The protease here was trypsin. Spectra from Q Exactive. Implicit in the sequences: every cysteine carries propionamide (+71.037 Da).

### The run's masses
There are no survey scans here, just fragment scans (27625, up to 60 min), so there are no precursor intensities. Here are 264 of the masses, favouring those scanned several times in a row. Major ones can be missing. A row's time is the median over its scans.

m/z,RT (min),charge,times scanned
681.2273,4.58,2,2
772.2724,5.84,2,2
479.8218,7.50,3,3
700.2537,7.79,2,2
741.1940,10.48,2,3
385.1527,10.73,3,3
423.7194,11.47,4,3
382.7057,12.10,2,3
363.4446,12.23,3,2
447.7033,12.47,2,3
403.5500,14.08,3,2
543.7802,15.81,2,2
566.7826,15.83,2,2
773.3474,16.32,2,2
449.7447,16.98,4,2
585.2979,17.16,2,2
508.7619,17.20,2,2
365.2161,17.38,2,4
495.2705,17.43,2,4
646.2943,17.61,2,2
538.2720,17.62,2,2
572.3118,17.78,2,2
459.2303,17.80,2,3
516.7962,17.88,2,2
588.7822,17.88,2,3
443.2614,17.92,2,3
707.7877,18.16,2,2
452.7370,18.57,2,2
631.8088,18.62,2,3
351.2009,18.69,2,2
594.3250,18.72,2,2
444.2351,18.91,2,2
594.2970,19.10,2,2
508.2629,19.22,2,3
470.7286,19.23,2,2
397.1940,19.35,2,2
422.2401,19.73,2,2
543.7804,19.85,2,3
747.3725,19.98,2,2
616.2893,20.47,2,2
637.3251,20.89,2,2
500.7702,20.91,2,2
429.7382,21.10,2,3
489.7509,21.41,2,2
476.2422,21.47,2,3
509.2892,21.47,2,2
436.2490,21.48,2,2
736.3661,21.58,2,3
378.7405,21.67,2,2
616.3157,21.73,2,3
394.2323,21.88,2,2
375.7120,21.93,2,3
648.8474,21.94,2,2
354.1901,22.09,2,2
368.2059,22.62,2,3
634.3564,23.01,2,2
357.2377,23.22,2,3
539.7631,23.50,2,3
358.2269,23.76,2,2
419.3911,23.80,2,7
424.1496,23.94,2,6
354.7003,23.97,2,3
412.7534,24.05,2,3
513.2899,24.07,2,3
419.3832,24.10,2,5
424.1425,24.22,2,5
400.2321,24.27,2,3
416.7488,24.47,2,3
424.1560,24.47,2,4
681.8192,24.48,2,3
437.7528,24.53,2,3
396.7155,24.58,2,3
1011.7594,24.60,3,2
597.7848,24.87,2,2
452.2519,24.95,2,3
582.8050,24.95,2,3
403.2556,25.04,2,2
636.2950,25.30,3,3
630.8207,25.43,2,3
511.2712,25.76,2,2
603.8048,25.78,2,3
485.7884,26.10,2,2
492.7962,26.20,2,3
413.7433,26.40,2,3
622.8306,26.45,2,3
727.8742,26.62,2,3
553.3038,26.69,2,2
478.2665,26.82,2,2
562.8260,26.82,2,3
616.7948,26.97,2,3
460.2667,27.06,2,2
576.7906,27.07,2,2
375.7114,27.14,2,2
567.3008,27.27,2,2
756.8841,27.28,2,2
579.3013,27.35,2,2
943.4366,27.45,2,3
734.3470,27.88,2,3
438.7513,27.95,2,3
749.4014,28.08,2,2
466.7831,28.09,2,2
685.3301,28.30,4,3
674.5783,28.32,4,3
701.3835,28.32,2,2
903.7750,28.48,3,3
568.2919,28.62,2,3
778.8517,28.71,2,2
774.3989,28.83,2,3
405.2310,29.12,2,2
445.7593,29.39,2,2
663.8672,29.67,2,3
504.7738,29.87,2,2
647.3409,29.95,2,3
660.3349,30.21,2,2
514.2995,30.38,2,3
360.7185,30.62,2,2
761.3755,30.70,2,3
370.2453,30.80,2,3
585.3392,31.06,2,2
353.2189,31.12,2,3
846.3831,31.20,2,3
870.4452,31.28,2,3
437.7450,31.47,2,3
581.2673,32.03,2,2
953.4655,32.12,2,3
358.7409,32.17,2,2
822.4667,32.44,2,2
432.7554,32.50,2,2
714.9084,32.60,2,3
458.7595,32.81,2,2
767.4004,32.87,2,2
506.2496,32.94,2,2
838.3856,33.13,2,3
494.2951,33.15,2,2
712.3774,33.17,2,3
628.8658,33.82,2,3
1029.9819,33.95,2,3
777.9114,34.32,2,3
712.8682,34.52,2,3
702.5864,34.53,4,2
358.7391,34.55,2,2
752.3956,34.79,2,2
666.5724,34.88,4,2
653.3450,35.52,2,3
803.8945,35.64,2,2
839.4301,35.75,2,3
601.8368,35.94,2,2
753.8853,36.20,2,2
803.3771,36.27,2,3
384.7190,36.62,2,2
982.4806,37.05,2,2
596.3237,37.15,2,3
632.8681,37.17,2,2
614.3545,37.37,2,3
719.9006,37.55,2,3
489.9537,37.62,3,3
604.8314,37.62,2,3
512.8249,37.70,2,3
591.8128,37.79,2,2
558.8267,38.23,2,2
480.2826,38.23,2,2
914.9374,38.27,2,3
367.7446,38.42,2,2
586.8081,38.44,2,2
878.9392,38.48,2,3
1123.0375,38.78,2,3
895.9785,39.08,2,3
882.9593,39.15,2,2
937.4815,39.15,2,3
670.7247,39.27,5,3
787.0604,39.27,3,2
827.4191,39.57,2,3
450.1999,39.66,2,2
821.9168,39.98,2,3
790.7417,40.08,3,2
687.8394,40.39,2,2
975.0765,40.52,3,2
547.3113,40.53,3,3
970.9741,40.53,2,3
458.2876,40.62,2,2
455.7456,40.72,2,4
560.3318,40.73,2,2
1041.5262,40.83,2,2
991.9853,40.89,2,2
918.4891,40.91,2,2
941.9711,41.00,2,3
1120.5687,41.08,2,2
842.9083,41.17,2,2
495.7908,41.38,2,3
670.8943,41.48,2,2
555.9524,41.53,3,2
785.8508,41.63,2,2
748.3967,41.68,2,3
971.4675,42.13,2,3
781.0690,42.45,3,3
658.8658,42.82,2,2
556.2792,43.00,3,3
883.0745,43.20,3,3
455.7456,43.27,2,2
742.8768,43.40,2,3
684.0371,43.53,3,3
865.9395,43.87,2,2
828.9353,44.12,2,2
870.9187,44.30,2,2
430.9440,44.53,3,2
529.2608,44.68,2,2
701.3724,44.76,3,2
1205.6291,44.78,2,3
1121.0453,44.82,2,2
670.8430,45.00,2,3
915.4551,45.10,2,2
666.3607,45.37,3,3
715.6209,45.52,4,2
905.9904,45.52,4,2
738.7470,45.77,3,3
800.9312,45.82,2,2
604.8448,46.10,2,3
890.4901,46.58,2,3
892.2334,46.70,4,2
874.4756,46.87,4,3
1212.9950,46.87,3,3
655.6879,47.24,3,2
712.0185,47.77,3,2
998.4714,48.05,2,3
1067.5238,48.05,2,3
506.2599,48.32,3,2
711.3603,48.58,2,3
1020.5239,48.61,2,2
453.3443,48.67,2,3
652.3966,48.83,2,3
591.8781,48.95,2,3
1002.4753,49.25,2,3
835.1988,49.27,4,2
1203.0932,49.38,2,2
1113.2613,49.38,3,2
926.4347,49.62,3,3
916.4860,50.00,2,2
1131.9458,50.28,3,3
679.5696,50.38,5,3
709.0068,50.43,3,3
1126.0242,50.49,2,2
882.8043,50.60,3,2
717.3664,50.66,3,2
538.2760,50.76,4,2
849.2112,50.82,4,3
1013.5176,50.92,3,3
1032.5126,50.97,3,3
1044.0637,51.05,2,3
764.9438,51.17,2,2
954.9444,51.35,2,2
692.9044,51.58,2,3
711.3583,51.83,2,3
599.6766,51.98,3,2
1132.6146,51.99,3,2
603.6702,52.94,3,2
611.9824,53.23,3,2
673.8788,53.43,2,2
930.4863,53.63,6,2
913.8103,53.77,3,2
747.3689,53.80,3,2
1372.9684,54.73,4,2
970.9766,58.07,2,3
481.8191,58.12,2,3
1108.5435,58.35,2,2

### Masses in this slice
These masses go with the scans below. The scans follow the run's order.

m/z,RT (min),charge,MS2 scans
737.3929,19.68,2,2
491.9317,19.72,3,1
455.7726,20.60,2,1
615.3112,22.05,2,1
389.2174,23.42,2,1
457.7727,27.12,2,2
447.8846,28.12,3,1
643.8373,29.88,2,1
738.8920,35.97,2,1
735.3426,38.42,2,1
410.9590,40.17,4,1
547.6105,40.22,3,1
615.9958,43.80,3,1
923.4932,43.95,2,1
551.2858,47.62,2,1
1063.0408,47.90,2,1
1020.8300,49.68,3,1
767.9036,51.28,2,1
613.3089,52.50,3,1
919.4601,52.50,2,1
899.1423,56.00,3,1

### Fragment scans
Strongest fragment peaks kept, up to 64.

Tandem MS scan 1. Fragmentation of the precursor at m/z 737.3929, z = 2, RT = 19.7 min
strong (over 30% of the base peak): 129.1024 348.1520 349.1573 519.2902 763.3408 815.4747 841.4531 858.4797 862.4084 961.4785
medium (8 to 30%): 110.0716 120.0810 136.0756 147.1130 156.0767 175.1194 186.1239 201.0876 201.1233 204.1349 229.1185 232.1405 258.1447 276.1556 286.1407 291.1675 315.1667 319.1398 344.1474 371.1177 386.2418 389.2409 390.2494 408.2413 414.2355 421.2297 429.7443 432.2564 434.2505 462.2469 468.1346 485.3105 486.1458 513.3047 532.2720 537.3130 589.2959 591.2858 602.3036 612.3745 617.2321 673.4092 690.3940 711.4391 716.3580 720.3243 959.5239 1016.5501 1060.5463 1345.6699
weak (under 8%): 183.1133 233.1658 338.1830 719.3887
Call: KGEVVVVCGPSGSGK
Confidence: very high
Peaks accounted for: 129.1024: y_1-H2O | 763.3408: y_8 | 961.4785: y_10 | 862.4084: y_9 | 589.2959: y_7 | 513.3047: b_5 | 414.2355: b_4 | 1060.5463: y_11 | 612.3745: b_6 | 485.3105: a_5 | 147.1130: y_1 | 532.2720: y_6 | 386.2418: a_4 | 315.1667: b_3 | 204.1349: y_2 | 1345.6699: y_14 | 186.1239: b_2 | 711.4391: b_7 | 286.1407: internal-GEV | 291.1675: y_3

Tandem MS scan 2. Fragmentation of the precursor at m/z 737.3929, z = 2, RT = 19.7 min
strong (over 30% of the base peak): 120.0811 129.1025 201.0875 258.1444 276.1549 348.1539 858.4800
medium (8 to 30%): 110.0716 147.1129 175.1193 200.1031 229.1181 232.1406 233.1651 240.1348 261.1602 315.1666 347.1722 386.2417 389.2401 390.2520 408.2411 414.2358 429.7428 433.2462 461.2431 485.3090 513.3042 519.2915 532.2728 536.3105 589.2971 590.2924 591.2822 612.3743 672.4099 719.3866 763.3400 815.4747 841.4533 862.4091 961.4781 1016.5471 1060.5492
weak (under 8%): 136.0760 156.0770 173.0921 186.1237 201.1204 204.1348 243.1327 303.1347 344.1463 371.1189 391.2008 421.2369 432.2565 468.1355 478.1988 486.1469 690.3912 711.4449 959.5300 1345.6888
The same precursor as scan 1 and at about the same time. The peaks in common include scan 1's y_2, y_6, y_7, y_8, y_9, y_10, y_11 and y_14.
Call: KGEVVVVCGPSGSGK
Confidence: very high
Peaks accounted for: 129.1025: y_1-H2O | 763.3400: y_8 | 961.4781: y_10 | 862.4091: y_9 | 147.1129: y_1 | 589.2971: y_7 | 1060.5492: y_11 | 513.3042: b_5 | 414.2358: b_4 | 612.3743: b_6 | 485.3090: a_5 | 386.2417: a_4 | 532.2728: y_6 | 315.1666: b_3 | 204.1348: y_2 | 186.1237: b_2 | 711.4449: b_7 | 1345.6888: y_14

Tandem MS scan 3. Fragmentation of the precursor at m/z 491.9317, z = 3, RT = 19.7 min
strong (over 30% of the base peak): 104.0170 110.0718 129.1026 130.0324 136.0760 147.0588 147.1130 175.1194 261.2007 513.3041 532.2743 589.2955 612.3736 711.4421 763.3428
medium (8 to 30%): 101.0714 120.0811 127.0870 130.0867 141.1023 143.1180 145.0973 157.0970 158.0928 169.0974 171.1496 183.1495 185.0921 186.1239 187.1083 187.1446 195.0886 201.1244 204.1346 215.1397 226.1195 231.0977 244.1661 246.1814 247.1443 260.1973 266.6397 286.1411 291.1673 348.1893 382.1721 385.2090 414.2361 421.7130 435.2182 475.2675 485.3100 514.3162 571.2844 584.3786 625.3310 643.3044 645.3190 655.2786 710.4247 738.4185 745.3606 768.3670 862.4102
The same neutral mass as scan 1, in a different charge state and at about the same time. The peaks in common include scan 1's b_7, y_1, y_2, y_3, y_6, y_7, y_8 and y_9.
Call: KGEVVVVCGPSGSGK
Confidence: very high
Peaks accounted for: 612.3736: b_6 | 589.2955: y_7 | 513.3041: b_5 | 129.1026: y_1-H2O | 763.3428: y_8 | 532.2743: y_6 | 147.1130: y_1 | 711.4421: b_7 | 414.2361: b_4 | 130.0867: y_1-NH3 | 169.0974: b_2-NH3 | 435.2182: y_5 | 485.3100: a_5 | 348.1893: y_4 | 584.3786: a_6 | 204.1346: y_2 | 266.6397: y_6(2+) | 291.1673: y_3 | 385.2090: internal-GEVV | 862.4102: y_9 | 187.1083: y_2-NH3 | 286.1411: internal-GEV | 185.0921: internal-PS | 157.0970: internal-PS-CO | 382.1721: y_8(2+) | 571.2844: y_7-H2O | 186.1239: b_2

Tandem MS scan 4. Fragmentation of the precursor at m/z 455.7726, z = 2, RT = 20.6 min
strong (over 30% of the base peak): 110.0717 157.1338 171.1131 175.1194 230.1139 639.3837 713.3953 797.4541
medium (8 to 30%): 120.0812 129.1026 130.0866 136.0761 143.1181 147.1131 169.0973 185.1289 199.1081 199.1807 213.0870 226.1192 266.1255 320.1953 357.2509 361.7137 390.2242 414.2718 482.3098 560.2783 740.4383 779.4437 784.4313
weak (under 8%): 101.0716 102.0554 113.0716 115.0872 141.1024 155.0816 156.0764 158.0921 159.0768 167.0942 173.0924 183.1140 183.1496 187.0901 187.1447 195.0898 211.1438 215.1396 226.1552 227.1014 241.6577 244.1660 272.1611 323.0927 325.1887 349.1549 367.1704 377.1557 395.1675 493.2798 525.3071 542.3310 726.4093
Call: IGTPQGPIK
Confidence: very high
Peaks accounted for: 639.3837: y_6 | 797.4541: y_8 | 171.1131: b_2 | 147.1131: y_1 | 129.1026: y_1-H2O | 414.2718: y_4 | 320.1953: y_6(2+) | 130.0866: y_1-NH3 | 779.4437: y_8-H2O | 390.2242: y_8-H2O(2+) | 361.7137: y_7-H2O(2+) | 740.4383: y_7 | 143.1181: a_2 | 357.2509: y_3 | 525.3071: y_5-NH3 | 272.1611: b_3 | 101.0716: immonium Q | 493.2798: internal-PQGPI | 542.3310: y_5 | 244.1660: a_3

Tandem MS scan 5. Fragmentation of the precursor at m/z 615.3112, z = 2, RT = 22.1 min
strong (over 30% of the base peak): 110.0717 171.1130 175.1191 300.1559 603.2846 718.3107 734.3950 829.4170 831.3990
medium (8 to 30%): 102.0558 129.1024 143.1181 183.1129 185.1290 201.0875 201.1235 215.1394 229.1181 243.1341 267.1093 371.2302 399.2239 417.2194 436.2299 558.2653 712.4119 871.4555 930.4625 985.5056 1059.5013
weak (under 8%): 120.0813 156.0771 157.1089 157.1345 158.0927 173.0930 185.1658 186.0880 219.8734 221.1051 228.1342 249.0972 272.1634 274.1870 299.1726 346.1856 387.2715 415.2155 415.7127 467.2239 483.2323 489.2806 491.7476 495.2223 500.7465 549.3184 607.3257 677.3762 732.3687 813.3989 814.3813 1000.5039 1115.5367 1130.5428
Call: VAEVLDGEAGNR
Confidence: very high
Peaks accounted for: 300.1559: b_3 | 831.3990: y_8 | 718.3107: y_7 | 603.2846: y_6 | 171.1130: b_2 | 175.1191: y_1 | 143.1181: a_2 | 930.4625: y_9 | 201.1235: internal-EV-CO | 229.1181: internal-EV | 371.2302: a_4 | 417.2194: y_4 | 1059.5013: y_10 | 201.0875: internal-AE | 399.2239: b_4 | 102.0558: immonium E | 1130.5428: y_11 | 158.0927: y_1-NH3 | 346.1856: y_3 | 813.3989: b_8 | 173.0930: internal-AE-CO | 272.1634: a_3 | 157.1089: y_1-H2O
Apparently also in the isolation window: IEGVPENNVTR [z=2] - 243.1341: b_2 | 489.2806: y_4 | 732.3687: y_6 | 829.4170: y_7 | 985.5056: y_9

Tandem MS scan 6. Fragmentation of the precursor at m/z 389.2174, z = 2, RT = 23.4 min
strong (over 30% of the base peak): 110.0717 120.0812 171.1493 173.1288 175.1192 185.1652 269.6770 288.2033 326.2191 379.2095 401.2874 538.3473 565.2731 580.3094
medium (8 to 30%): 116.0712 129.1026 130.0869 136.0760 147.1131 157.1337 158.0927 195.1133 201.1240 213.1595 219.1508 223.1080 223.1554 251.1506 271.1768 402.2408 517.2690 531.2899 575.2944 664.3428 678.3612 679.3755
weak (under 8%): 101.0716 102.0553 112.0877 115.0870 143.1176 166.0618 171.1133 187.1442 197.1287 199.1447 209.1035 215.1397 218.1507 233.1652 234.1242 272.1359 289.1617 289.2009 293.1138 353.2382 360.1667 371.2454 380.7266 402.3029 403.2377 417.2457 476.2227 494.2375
Call: IVADFGR
Confidence: moderate
Peaks accounted for: 175.1192: y_1 | 120.0812: immonium F | 185.1652: a_2 | 565.2731: y_5 | 379.2095: y_3 | 158.0927: y_1-NH3 | 664.3428: y_6 | 213.1595: b_2 | 112.0877: immonium R-NH3 | 476.2227: y_4-H2O | 494.2375: y_4

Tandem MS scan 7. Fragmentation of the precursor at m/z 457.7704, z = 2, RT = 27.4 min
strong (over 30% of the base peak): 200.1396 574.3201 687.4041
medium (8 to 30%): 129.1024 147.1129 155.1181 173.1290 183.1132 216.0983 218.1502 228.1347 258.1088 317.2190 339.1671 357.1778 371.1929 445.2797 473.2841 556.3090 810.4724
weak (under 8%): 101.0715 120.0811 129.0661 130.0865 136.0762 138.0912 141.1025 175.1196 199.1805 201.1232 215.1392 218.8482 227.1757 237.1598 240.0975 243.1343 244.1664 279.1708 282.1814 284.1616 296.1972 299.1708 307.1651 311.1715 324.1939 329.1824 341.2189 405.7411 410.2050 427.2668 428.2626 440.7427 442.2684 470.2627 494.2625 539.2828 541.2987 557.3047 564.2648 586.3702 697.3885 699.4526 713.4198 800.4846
Call: NLIEQVAK
Confidence: very high
Peaks accounted for: 200.1396: a_2 | 687.4041: y_6 | 574.3201: y_5 | 228.1347: b_2 | 371.1929: internal-IEQ | 218.1502: y_2 | 317.2190: y_3 | 147.1129: y_1 | 556.3090: y_5-H2O | 258.1088: internal-EQ | 357.1778: internal-EQV | 129.1024: y_1-H2O | 445.2797: y_4 | 339.1671: internal-EQV-H2O | 130.0865: y_1-NH3 | 470.2627: b_4 | 199.1805: internal-LI-CO | 101.0715: immonium Q | 341.2189: b_3 | 243.1343: internal-IE | 201.1232: y_2-NH3 | 240.0975: internal-EQ-H2O | 427.2668: y_4-H2O | 299.1708: internal-QVA | 215.1392: internal-IE-CO | 227.1757: internal-LI | 800.4846: y_7 | 442.2684: a_4 | 697.3885: b_6 | 324.1939: b_3-NH3

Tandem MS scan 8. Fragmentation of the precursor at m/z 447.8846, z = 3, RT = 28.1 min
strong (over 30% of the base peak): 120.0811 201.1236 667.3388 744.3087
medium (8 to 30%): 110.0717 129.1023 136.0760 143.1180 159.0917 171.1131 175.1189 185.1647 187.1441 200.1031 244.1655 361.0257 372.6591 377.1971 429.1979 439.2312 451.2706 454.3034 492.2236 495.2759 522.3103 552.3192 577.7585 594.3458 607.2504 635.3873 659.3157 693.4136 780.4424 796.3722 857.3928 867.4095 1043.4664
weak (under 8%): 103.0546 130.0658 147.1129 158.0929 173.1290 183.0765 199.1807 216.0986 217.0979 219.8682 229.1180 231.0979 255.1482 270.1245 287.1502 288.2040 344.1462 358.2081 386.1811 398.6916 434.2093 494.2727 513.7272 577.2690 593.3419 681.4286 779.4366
Call: VAQWLHDDAMR
Confidence: very high
Peaks accounted for: 744.3087: y_6 | 110.0717: immonium H | 372.6591: y_6(2+) | 607.2504: y_5 | 175.1189: y_1 | 143.1180: a_2 | 857.3928: y_7 | 377.1971: y_3 | 159.0917: immonium W | 492.2236: y_4 | 577.7585: y_9-NH3(2+) | 1043.4664: y_8 | 429.1979: y_7(2+) | 171.1131: b_2 | 386.1811: internal-AQW | 577.2690: y_9-H2O(2+) | 513.7272: y_8-NH3(2+) | 158.0929: y_1-NH3
Apparently also in the isolation window: FNTLAHWDNPK [z=3] - 147.1129: y_1 | 244.1655: y_2 | 358.2081: y_3 | 659.3157: y_5 | 796.3722: y_6 | 867.4095: y_7

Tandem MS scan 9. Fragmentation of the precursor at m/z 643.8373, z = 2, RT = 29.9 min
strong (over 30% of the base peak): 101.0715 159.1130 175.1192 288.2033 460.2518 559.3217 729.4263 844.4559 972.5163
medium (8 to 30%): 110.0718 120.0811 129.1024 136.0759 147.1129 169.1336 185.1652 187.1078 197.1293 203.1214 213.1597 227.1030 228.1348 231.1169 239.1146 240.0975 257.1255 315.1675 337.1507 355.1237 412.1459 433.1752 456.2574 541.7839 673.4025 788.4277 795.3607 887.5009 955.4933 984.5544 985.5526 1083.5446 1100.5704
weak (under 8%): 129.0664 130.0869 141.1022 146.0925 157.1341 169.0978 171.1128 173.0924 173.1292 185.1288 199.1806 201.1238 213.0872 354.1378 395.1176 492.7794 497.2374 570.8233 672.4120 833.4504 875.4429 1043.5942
Call: SVQQDGLVGDLR
Confidence: very high
Peaks accounted for: 288.2033: y_2 | 159.1130: a_2 | 729.4263: y_7 | 844.4559: y_8 | 101.0715: immonium Q | 972.5163: y_9 | 559.3217: y_5 | 460.2518: y_4 | 175.1192: y_1 | 187.1078: b_2 | 541.7839: y_10-H2O(2+) | 185.1652: internal-LV-CO | 1083.5446: y_10-NH3 | 1100.5704: y_10 | 315.1675: b_3 | 955.4933: y_9-NH3 | 213.1597: internal-LV | 257.1255: internal-QQ | 228.1348: internal-VQ | 169.0978: b_2-H2O | 171.1128: internal-GL

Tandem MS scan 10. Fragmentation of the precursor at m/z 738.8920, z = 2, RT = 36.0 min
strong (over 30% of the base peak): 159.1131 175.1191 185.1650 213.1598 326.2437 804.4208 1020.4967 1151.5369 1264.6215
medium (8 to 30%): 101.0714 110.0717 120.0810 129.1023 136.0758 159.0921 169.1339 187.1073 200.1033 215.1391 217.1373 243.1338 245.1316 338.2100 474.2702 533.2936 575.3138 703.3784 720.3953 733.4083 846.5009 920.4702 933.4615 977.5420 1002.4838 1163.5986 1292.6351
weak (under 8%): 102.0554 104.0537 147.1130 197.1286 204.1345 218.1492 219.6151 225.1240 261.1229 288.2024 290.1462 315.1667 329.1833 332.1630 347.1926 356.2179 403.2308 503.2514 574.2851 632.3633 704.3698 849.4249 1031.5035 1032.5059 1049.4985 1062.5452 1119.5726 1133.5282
Call: LVLMSETQTALDR
Confidence: very high
Peaks accounted for: 1020.4967: y_9 | 213.1598: b_2 | 185.1650: a_2 | 1151.5369: y_10 | 1264.6215: y_11 | 175.1191: y_1 | 804.4208: y_7 | 326.2437: b_3 | 933.4615: y_8 | 217.1373: internal-LM-CO | 703.3784: y_6 | 575.3138: y_5 | 245.1316: internal-LM | 1002.4838: y_9-H2O | 101.0714: immonium Q | 474.2702: y_4 | 102.0554: immonium E | 403.2308: y_3 | 104.0537: immonium M | 290.1462: y_2 | 1133.5282: y_10-H2O | 332.1630: internal-LMS
Apparently also in the isolation window: ELLAQAEPYIEAK [z=2] - 147.1130: y_1 | 218.1492: y_2 | 243.1338: b_2 | 347.1926: y_3 | 356.2179: b_3 | 720.3953: y_6 | 920.4702: y_8 | 1119.5726: y_10

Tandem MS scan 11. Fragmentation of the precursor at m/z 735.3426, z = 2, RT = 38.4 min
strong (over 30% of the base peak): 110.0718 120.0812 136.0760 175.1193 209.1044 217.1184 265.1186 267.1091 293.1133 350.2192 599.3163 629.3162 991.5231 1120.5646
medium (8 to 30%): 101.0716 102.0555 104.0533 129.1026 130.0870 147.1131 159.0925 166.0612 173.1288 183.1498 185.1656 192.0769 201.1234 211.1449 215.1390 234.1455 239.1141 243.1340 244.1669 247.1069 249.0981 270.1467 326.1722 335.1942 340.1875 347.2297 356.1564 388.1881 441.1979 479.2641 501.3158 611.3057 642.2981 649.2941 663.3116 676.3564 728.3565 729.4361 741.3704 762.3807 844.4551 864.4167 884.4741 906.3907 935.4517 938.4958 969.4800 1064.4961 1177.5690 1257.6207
Call: EYLEAGMDDVLSK
Confidence: very high
Peaks accounted for: 136.0760: immonium Y | 265.1186: a_2 | 293.1133: b_2 | 217.1184: y_2-NH3 | 935.4517: y_9 | 864.4167: y_8 | 129.1026: y_1-H2O | 147.1131: y_1 | 234.1455: y_2 | 1064.4961: y_10 | 104.0533: immonium M | 347.2297: y_3 | 1177.5690: y_11 | 130.0870: y_1-NH3 | 102.0555: a_1 | 388.1881: b_3-H2O | 676.3564: y_6

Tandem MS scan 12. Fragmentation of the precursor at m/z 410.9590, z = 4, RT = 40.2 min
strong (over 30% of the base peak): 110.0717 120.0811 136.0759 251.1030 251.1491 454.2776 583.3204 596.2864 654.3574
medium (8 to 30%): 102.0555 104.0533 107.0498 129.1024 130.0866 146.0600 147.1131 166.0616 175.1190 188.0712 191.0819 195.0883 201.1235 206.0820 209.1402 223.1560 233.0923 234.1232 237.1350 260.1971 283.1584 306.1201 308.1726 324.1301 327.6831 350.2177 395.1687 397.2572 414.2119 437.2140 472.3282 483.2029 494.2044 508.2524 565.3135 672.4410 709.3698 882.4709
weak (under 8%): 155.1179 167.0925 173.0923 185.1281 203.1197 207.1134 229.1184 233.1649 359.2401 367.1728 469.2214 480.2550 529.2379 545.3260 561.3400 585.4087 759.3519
Call: DYIHVMDLAEGHLK
Confidence: very high
Peaks accounted for: 251.1030: a_2 | 110.0717: immonium H | 136.0759: immonium Y | 654.3574: y_6 | 583.3204: y_5 | 251.1491: internal-IH | 454.2776: y_4 | 201.1235: internal-DL-CO | 483.2029: internal-HVMD | 324.1301: internal-EGH | 350.2177: internal-IHV | 104.0533: immonium M | 260.1971: y_2 | 195.0883: internal-GH | 237.1350: internal-HV | 565.3135: y_5-H2O | 102.0555: immonium E | 147.1131: y_1 | 308.1726: internal-GHL | 395.1687: internal-AEGH | 306.1201: internal-EGH-H2O | 437.2140: internal-EGHL | 129.1024: y_1-H2O | 283.1584: y_5-H2O(2+) | 327.6831: y_6(2+) | 209.1402: internal-HV-CO | 130.0866: y_1-NH3 | 223.1560: internal-IH-CO | 414.2119: internal-YIH | 397.2572: y_3 | 882.4709: y_8 | 529.2379: b_4 | 759.3519: b_6 | 185.1281: internal-LA | 229.1184: internal-DL | 167.0925: internal-GH-CO

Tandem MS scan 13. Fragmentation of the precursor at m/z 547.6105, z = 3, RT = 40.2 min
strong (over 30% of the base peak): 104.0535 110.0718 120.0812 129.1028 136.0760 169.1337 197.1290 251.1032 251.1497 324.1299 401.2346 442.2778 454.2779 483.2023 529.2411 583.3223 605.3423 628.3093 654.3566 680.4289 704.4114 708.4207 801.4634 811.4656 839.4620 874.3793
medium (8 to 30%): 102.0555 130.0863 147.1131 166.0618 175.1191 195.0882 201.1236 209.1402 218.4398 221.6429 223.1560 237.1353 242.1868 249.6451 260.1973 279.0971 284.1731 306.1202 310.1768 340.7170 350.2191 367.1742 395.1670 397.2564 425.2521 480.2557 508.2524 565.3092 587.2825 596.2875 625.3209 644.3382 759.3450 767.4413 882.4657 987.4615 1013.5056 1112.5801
The same neutral mass as scan 12, in a different charge state and at about the same time. The peaks in common include that scan's b_6, y_1, y_2, y_3, y_4, y_5, y_6 and y_8.
Call: DYIHVMDLAEGHLK
Confidence: very high
Peaks accounted for: 251.1032: a_2 | 110.0718: immonium H | 874.3793: b_7 | 583.3223: y_5 | 654.3566: y_6 | 136.0760: immonium Y | 529.2411: b_4 | 129.1028: y_1-H2O | 628.3093: b_5 | 104.0535: immonium M | 454.2779: y_4 | 324.1299: internal-EGH | 483.2023: internal-HVMD | 260.1973: y_2 | 147.1131: y_1 | 279.0971: b_2 | 395.1670: internal-AEGH | 102.0555: immonium E | 306.1202: internal-EGH-H2O | 130.0863: y_1-NH3 | 1013.5056: y_9 | 565.3092: y_5-H2O | 397.2564: y_3 | 882.4657: y_8 | 759.3450: b_6 | 767.4413: y_7 | 987.4615: b_8 | 350.2191: internal-IHV | 1112.5801: y_10 | 625.3209: y_11(2+) | 242.1868: y_2-H2O

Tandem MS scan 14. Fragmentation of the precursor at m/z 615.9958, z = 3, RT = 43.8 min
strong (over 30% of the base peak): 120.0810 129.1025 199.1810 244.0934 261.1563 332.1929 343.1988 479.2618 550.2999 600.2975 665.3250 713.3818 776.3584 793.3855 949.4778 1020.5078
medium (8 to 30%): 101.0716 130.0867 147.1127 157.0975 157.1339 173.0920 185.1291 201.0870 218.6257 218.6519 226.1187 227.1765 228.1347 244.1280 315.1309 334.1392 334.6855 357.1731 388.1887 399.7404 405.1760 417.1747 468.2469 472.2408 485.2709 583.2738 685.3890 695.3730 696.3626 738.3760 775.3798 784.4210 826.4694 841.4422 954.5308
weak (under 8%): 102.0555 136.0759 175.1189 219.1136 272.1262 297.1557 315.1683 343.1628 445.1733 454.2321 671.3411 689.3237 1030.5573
Call: LDKDQLIAGVQDAFANK
Confidence: very high
Peaks accounted for: 713.3818: b_6 | 129.1025: y_1-H2O | 793.3855: y_7 | 120.0810: immonium F | 665.3250: y_6 | 332.1929: y_3 | 1020.5078: y_10 | 600.2975: b_5 | 261.1563: y_2 | 550.2999: y_5 | 244.0934: internal-DQ | 949.4778: y_9 | 479.2618: y_4 | 776.3584: y_7-NH3 | 199.1810: internal-LI-CO | 147.1127: y_1 | 244.1280: y_2-NH3 | 954.5308: b_9 | 388.1887: y_7-H2O(2+) | 228.1347: internal-VQ | 696.3626: b_6-NH3 | 334.1392: internal-DAF | 101.0716: immonium Q | 315.1309: internal-QDA | 157.1339: internal-IA-CO | 775.3798: y_7-H2O | 685.3890: a_6 | 472.2408: b_4 | 227.1765: internal-LI | 826.4694: b_7 | 485.2709: internal-KDQL | 130.0867: y_1-NH3 | 405.1760: internal-DAFA | 157.0975: internal-GV | 185.1291: internal-IA | 695.3730: b_6-H2O | 583.2738: b_5-NH3 | 343.1628: internal-VQD | 219.1136: internal-AF | 454.2321: b_4-H2O | 315.1683: y_3-NH3

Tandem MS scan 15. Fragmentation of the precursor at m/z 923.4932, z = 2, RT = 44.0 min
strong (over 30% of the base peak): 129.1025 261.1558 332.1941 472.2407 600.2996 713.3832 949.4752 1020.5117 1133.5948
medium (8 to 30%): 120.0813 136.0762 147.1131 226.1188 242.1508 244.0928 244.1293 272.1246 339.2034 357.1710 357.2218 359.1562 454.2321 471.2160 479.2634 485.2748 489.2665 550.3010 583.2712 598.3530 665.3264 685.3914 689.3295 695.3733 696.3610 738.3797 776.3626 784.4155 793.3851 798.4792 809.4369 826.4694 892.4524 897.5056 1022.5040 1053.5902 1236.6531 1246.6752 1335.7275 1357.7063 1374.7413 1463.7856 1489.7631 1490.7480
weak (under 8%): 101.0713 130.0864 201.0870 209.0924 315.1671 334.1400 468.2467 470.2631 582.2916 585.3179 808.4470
The same neutral mass as scan 14, in a different charge state and at about the same time. Shared peaks include that scan's y_2, y_3, y_4, y_5, y_6, y_7, y_9 and y_10.
Call: LDKDQLIAGVQDAFANK
Confidence: very high
Peaks accounted for: 1020.5117: y_10 | 129.1025: y_1-H2O | 1133.5948: y_11 | 949.4752: y_9 | 713.3832: b_6 | 472.2407: b_4 | 600.2996: b_5 | 332.1941: y_3 | 261.1558: y_2 | 244.1293: y_2-NH3 | 479.2634: y_4 | 826.4694: b_7 | 550.3010: y_5 | 1246.6752: y_12 | 665.3264: y_6 | 793.3851: y_7 | 244.0928: internal-DQ | 809.4369: y_15(2+) | 454.2321: b_4-H2O | 120.0813: immonium F | 685.3914: a_6 | 897.5056: b_8 | 696.3610: b_6-NH3 | 147.1131: y_1 | 776.3626: y_7-NH3 | 583.2712: b_5-NH3 | 892.4524: y_8 | 784.4155: b_15-H2O(2+) | 485.2748: internal-KDQL | 1489.7631: y_14 | 1374.7413: y_13 | 242.1508: internal-QL | 339.2034: b_3-H2O | 695.3733: b_6-H2O | 1357.7063: y_13-NH3 | 1053.5902: b_10 | 359.1562: internal-DKD | 582.2916: b_5-H2O | 334.1400: internal-DAF | 101.0713: immonium Q | 315.1671: y_3-NH3 | 130.0864: y_1-NH3 | 470.2631: internal-DQLI

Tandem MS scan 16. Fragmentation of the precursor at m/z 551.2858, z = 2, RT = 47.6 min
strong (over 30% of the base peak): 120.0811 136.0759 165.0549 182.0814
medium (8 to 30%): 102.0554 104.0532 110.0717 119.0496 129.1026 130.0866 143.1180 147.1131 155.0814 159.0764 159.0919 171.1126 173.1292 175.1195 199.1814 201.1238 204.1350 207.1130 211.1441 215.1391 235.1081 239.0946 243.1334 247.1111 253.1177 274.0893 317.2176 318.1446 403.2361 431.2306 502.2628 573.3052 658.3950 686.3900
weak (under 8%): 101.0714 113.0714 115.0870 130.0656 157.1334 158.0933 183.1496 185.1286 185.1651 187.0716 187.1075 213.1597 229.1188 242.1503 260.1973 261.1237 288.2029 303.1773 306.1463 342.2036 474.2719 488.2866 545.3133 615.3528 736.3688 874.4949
Call: LPYGLAAYAY
Confidence: very high
Peaks accounted for: 136.0759: immonium Y | 182.0814: y_1 | 573.3052: internal-PYGLAA | 431.2306: b_4 | 235.1081: y_2-H2O | 686.3900: b_7 | 253.1177: y_2 | 658.3950: a_7 | 318.1446: internal-PYG | 403.2361: a_4 | 211.1441: b_2 | 242.1503: internal-GLA | 615.3528: b_6 | 183.1496: a_2 | 306.1463: internal-AAY

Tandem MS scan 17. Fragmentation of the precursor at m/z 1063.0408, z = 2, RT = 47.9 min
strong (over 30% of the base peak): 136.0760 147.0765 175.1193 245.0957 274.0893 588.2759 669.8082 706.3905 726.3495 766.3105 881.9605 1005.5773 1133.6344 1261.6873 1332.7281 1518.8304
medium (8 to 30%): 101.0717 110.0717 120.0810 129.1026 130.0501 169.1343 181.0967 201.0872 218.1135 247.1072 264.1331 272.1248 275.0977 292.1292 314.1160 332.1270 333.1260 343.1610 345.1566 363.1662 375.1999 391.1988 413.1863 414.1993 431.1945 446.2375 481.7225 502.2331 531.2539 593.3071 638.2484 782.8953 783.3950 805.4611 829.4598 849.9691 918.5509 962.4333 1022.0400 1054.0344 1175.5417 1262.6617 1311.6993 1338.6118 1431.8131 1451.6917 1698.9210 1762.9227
Call: QYAPM[+15.9949]SVAQQSLVLFAAER
Confidence: very high
Peaks accounted for: 1332.7281: y_12 | 245.0957: internal-PM[+15.9949] | 881.9605: y_16(2+) | 136.0760: immonium Y | 1005.5773: y_9 | 175.1193: y_1 | 706.3905: y_6 | 1261.6873: y_11 | 1133.6344: y_10 | 1518.8304: y_14 | 363.1662: b_3 | 272.1248: internal-AAE | 593.3071: y_5 | 446.2375: y_4 | 1698.9210: y_16-CH4SO | 292.1292: b_2 | 201.0872: internal-AE | 120.0810: immonium F | 332.1270: internal-PM[+15.9949]S | 849.9691: y_16-CH4SO(2+) | 314.1160: internal-PM[+15.9949]S-H2O | 805.4611: y_7 | 431.1945: internal-PM[+15.9949]SV | 1054.0344: parent-H2O(2+) | 264.1331: a_2 | 502.2331: internal-PM[+15.9949]SVA | 345.1566: b_3-H2O | 1431.8131: y_13 | 375.1999: y_3 | 918.5509: y_8 | 1762.9227: y_16 | 101.0717: a_1

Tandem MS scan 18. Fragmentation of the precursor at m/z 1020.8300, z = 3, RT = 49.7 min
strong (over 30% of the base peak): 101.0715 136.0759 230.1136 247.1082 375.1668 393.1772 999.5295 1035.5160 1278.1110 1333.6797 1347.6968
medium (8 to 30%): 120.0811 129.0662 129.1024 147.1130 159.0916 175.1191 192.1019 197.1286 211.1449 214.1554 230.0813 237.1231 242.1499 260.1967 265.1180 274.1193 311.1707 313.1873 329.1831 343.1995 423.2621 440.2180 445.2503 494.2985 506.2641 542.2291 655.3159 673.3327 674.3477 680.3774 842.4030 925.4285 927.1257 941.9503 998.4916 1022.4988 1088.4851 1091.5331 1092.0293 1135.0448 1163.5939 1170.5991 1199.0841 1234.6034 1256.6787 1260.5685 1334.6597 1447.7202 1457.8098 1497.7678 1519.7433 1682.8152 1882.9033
Call: YTQLSAGASWIAEYGDPSKPEEWAYIK
Confidence: very high
Peaks accounted for: 136.0759: immonium Y | 101.0715: immonium Q | 1347.6968: y_11 | 375.1668: b_3-H2O | 1035.5160: y_8 | 393.1772: b_3 | 230.1136: internal-TQ | 1278.1110: y_23(2+) | 247.1082: b_2-H2O | 237.1231: a_2 | 159.0916: immonium W | 129.1024: y_1-H2O | 242.1499: internal-QL | 147.1130: y_1 | 214.1554: internal-QL-CO | 1519.7433: y_13 | 1199.0841: y_21(2+) | 423.2621: y_3 | 1234.6034: y_22(2+) | 313.1873: internal-PSK | 260.1967: y_2 | 265.1180: b_2 | 1682.8152: y_14 | 1092.0293: y_18(2+) iso1 | 506.2641: b_4 | 1882.9033: y_16 | 674.3477: y_11(2+) | 941.9503: y_16(2+) | 1135.0448: y_19(2+) | 680.3774: y_5 | 494.2985: y_4 | 1334.6597: y_24(2+) | 274.1193: internal-SW | 998.4916: y_17(2+) | 542.2291: internal-PEEW | 343.1995: internal-TQL | 311.1707: internal-QLS-H2O | 1091.5331: y_18(2+) | 129.0662: internal-AG | 329.1831: internal-QLS

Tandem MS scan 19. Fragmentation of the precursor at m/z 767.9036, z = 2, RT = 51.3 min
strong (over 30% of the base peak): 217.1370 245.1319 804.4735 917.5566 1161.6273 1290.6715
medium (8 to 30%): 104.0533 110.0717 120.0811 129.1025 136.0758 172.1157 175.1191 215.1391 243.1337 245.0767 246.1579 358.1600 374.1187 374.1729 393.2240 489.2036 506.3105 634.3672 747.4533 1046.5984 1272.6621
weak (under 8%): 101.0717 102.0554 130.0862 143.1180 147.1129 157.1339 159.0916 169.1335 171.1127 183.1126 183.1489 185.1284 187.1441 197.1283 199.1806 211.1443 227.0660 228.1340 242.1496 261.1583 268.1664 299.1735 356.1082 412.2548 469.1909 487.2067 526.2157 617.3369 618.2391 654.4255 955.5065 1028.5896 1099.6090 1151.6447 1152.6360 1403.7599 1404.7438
Call: MLEDELGIQIFAR
Confidence: very high
Peaks accounted for: 217.1370: a_2 | 804.4735: y_7 | 1290.6715: y_11 | 917.5566: y_8 | 1161.6273: y_10 | 245.1319: b_2 | 634.3672: y_5 | 175.1191: y_1 | 1046.5984: y_9 | 104.0533: immonium M | 120.0811: immonium F | 393.2240: y_3 | 358.1600: internal-LED | 747.4533: y_6 | 243.1337: internal-LE | 506.3105: y_4 | 245.0767: internal-ED | 489.2036: b_4 | 374.1187: internal-EDE | 374.1729: b_3 | 1272.6621: y_11-H2O | 215.1391: internal-LE-CO | 246.1579: y_2 | 102.0554: immonium E | 356.1082: internal-EDE-H2O | 242.1496: internal-IQ | 487.2067: internal-LEDE | 299.1735: internal-GIQ | 143.1180: internal-LG-CO | 101.0717: immonium Q | 227.0660: internal-ED-H2O | 1028.5896: y_9-H2O | 618.2391: b_5 | 1403.7599: y_12 | 171.1127: internal-LG | 617.3369: y_5-NH3 | 261.1583: internal-IF | 412.2548: internal-LGIQ

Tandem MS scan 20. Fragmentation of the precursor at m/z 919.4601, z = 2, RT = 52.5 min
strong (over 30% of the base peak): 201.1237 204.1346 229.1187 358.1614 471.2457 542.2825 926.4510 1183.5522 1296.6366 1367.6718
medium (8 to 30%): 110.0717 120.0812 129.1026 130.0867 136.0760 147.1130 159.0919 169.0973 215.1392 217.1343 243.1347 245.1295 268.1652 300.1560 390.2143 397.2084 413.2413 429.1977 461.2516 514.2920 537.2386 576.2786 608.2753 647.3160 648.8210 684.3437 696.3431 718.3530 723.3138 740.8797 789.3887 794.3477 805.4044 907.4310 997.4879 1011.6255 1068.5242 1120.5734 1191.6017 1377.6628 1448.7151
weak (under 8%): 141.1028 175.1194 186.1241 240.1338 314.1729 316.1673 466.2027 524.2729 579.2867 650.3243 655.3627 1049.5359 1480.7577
Call: DIELALDAAHAAADAWGK
Confidence: very high
Peaks accounted for: 358.1614: b_3 | 201.1237: a_2 | 229.1187: b_2 | 204.1346: y_2 | 471.2457: b_4 | 1183.5522: y_12 | 542.2825: b_5 | 926.4510: y_9 | 1296.6366: y_13 | 1367.6718: y_14 | 789.3887: y_8 | 1068.5242: y_11 | 997.4879: y_10 | 159.0919: immonium W | 390.2143: y_3 | 461.2516: y_4 | 718.3530: y_7 | 110.0717: immonium H | 129.1026: y_1-H2O | 147.1130: y_1 | 684.3437: y_14(2+) | 740.8797: y_15(2+) | 243.1347: internal-IE | 1377.6628: b_14 | 300.1560: internal-ALD | 647.3160: y_6 | 1448.7151: b_15 | 215.1392: internal-IE-CO | 1120.5734: b_11 | 576.2786: y_5 | 805.4044: y_16(2+) | 130.0867: y_1-NH3 | 514.2920: a_5 | 648.8210: y_13(2+) | 1191.6017: b_12 | 413.2413: internal-LALD | 186.1241: y_2-H2O | 1480.7577: y_15 | 314.1729: internal-ELA | 655.3627: b_6 | 524.2729: b_5-H2O | 1049.5359: b_10

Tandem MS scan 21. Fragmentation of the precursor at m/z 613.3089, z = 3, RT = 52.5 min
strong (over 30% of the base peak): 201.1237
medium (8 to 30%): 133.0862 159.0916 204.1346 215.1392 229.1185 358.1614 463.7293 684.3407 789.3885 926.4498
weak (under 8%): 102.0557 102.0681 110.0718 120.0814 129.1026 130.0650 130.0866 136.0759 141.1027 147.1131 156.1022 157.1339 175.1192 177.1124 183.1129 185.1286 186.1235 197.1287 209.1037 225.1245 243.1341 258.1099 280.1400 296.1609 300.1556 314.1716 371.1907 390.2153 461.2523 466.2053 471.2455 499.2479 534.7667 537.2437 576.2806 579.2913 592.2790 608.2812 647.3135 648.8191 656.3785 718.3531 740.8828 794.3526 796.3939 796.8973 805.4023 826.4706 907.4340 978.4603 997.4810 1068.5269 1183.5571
Same neutral mass as scan 20, at another charge and at about the same time. Shared peaks include that scan's y_9, y_10, y_11, y_12, y_13(2+), y_14(2+), y_15(2+) and y_16(2+).
Call: DIELALDAAHAAADAWGK
Confidence: very high
Peaks accounted for: 201.1237: a_2 | 229.1185: b_2 | 204.1346: y_2 | 358.1614: b_3 | 684.3407: y_14(2+) | 159.0916: immonium W | 926.4498: y_9 | 789.3885: y_8 | 215.1392: internal-IE-CO | 463.7293: y_9(2+) | 648.8191: y_13(2+) | 129.1026: y_1-H2O | 243.1341: internal-IE | 390.2153: y_3 | 110.0718: immonium H | 592.2790: y_12(2+) | 300.1556: internal-ALD | 461.2523: y_4 | 718.3531: y_7 | 147.1131: y_1 | 185.1286: internal-LA | 157.1339: internal-LA-CO | 805.4023: y_16(2+) | 997.4810: y_10 | 130.0866: y_1-NH3 | 534.7667: y_11(2+) | 314.1716: internal-ELA | 740.8828: y_15(2+) | 1183.5571: y_12 | 102.0557: immonium E | 371.1907: internal-ALDA | 647.3135: y_6 | 209.1037: internal-AH | 1068.5269: y_11 | 186.1235: y_2-H2O | 576.2806: y_5 | 280.1400: internal-AAH | 296.1609: internal-ELA-H2O | 499.2479: y_10(2+) | 796.8973: y_16-NH3(2+) | 225.1245: internal-IE-H2O | 796.3939: y_16-H2O(2+) | 258.1099: internal-DAA | 471.2455: b_4

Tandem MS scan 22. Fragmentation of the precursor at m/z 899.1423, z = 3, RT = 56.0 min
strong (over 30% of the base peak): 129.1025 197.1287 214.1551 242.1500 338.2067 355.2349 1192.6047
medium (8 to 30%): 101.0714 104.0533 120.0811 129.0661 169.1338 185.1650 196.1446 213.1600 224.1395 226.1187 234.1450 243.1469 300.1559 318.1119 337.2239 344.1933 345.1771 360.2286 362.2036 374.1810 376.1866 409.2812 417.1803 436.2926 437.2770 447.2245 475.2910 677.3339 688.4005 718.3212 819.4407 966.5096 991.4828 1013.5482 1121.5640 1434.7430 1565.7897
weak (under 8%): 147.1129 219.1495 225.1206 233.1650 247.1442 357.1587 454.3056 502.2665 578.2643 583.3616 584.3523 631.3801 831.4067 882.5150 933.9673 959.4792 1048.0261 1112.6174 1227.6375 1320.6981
Call: QILVFLDAMVMNKPEFMGGVIQSK
Confidence: very high
Peaks accounted for: 214.1551: a_2 | 1192.6047: y_11 | 242.1500: b_2 | 355.2349: b_3 | 338.2067: b_3-NH3 | 129.1025: y_1-H2O | 437.2770: b_4-NH3 | 337.2239: b_3-H2O | 234.1450: y_2 | 475.2910: y_4 | 224.1395: b_2-H2O | 362.2036: y_3 | 688.4005: y_7 | 120.0811: immonium F | 243.1469: internal-NK | 1121.5640: y_20(2+) | 345.1771: y_3-NH3 | 344.1933: y_3-H2O | 376.1866: internal-FLD | 1565.7897: y_14 | 318.1119: internal-DAM | 417.1803: internal-DAMV | 436.2926: b_4-H2O | 213.1600: internal-LV | 185.1650: internal-LV-CO | 104.0533: immonium M | 1434.7430: y_13 | 101.0714: a_1 | 819.4407: y_8 | 447.2245: internal-FLDA | 991.4828: y_18(2+) | 966.5096: y_9 | 300.1559: internal-LDA | 360.2286: internal-LVF | 1013.5482: b_9-H2O | 1320.6981: y_12 | 1048.0261: y_19(2+) | 882.5150: b_8-H2O | 1112.6174: b_10-H2O | 933.9673: y_17(2+) | 454.3056: b_4 | 631.3801: y_6 | 147.1129: y_1 | 247.1442: internal-VF | 1227.6375: y_22(2+) | 502.2665: internal-KPEF | 225.1206: b_2-NH3 | 583.3616: b_5-H2O | 219.1495: internal-VF-CO

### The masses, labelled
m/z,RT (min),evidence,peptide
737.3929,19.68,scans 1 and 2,KGEVVVVCGPSGSGK
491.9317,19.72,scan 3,KGEVVVVCGPSGSGK
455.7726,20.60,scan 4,IGTPQGPIK
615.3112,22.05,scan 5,VAEVLDGEAGNR
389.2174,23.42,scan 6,IVADFGR (uncertain)
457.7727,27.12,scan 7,NLIEQVAK
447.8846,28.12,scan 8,VAQWLHDDAMR
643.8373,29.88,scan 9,SVQQDGLVGDLR
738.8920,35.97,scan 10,LVLMSETQTALDR
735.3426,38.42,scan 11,EYLEAGMDDVLSK
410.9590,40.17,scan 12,DYIHVMDLAEGHLK
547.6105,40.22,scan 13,DYIHVMDLAEGHLK
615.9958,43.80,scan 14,LDKDQLIAGVQDAFANK
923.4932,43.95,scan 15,LDKDQLIAGVQDAFANK
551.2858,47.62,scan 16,LPYGLAAYAY
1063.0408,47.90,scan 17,QYAPM[+15.9949]SVAQQSLVLFAAER
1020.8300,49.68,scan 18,YTQLSAGASWIAEYGDPSKPEEWAYIK
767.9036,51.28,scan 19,MLEDELGIQIFAR
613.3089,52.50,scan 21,DIELALDAAHAAADAWGK
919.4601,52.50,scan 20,DIELALDAAHAAADAWGK
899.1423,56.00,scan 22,QILVFLDAMVMNKPEFMGGVIQSK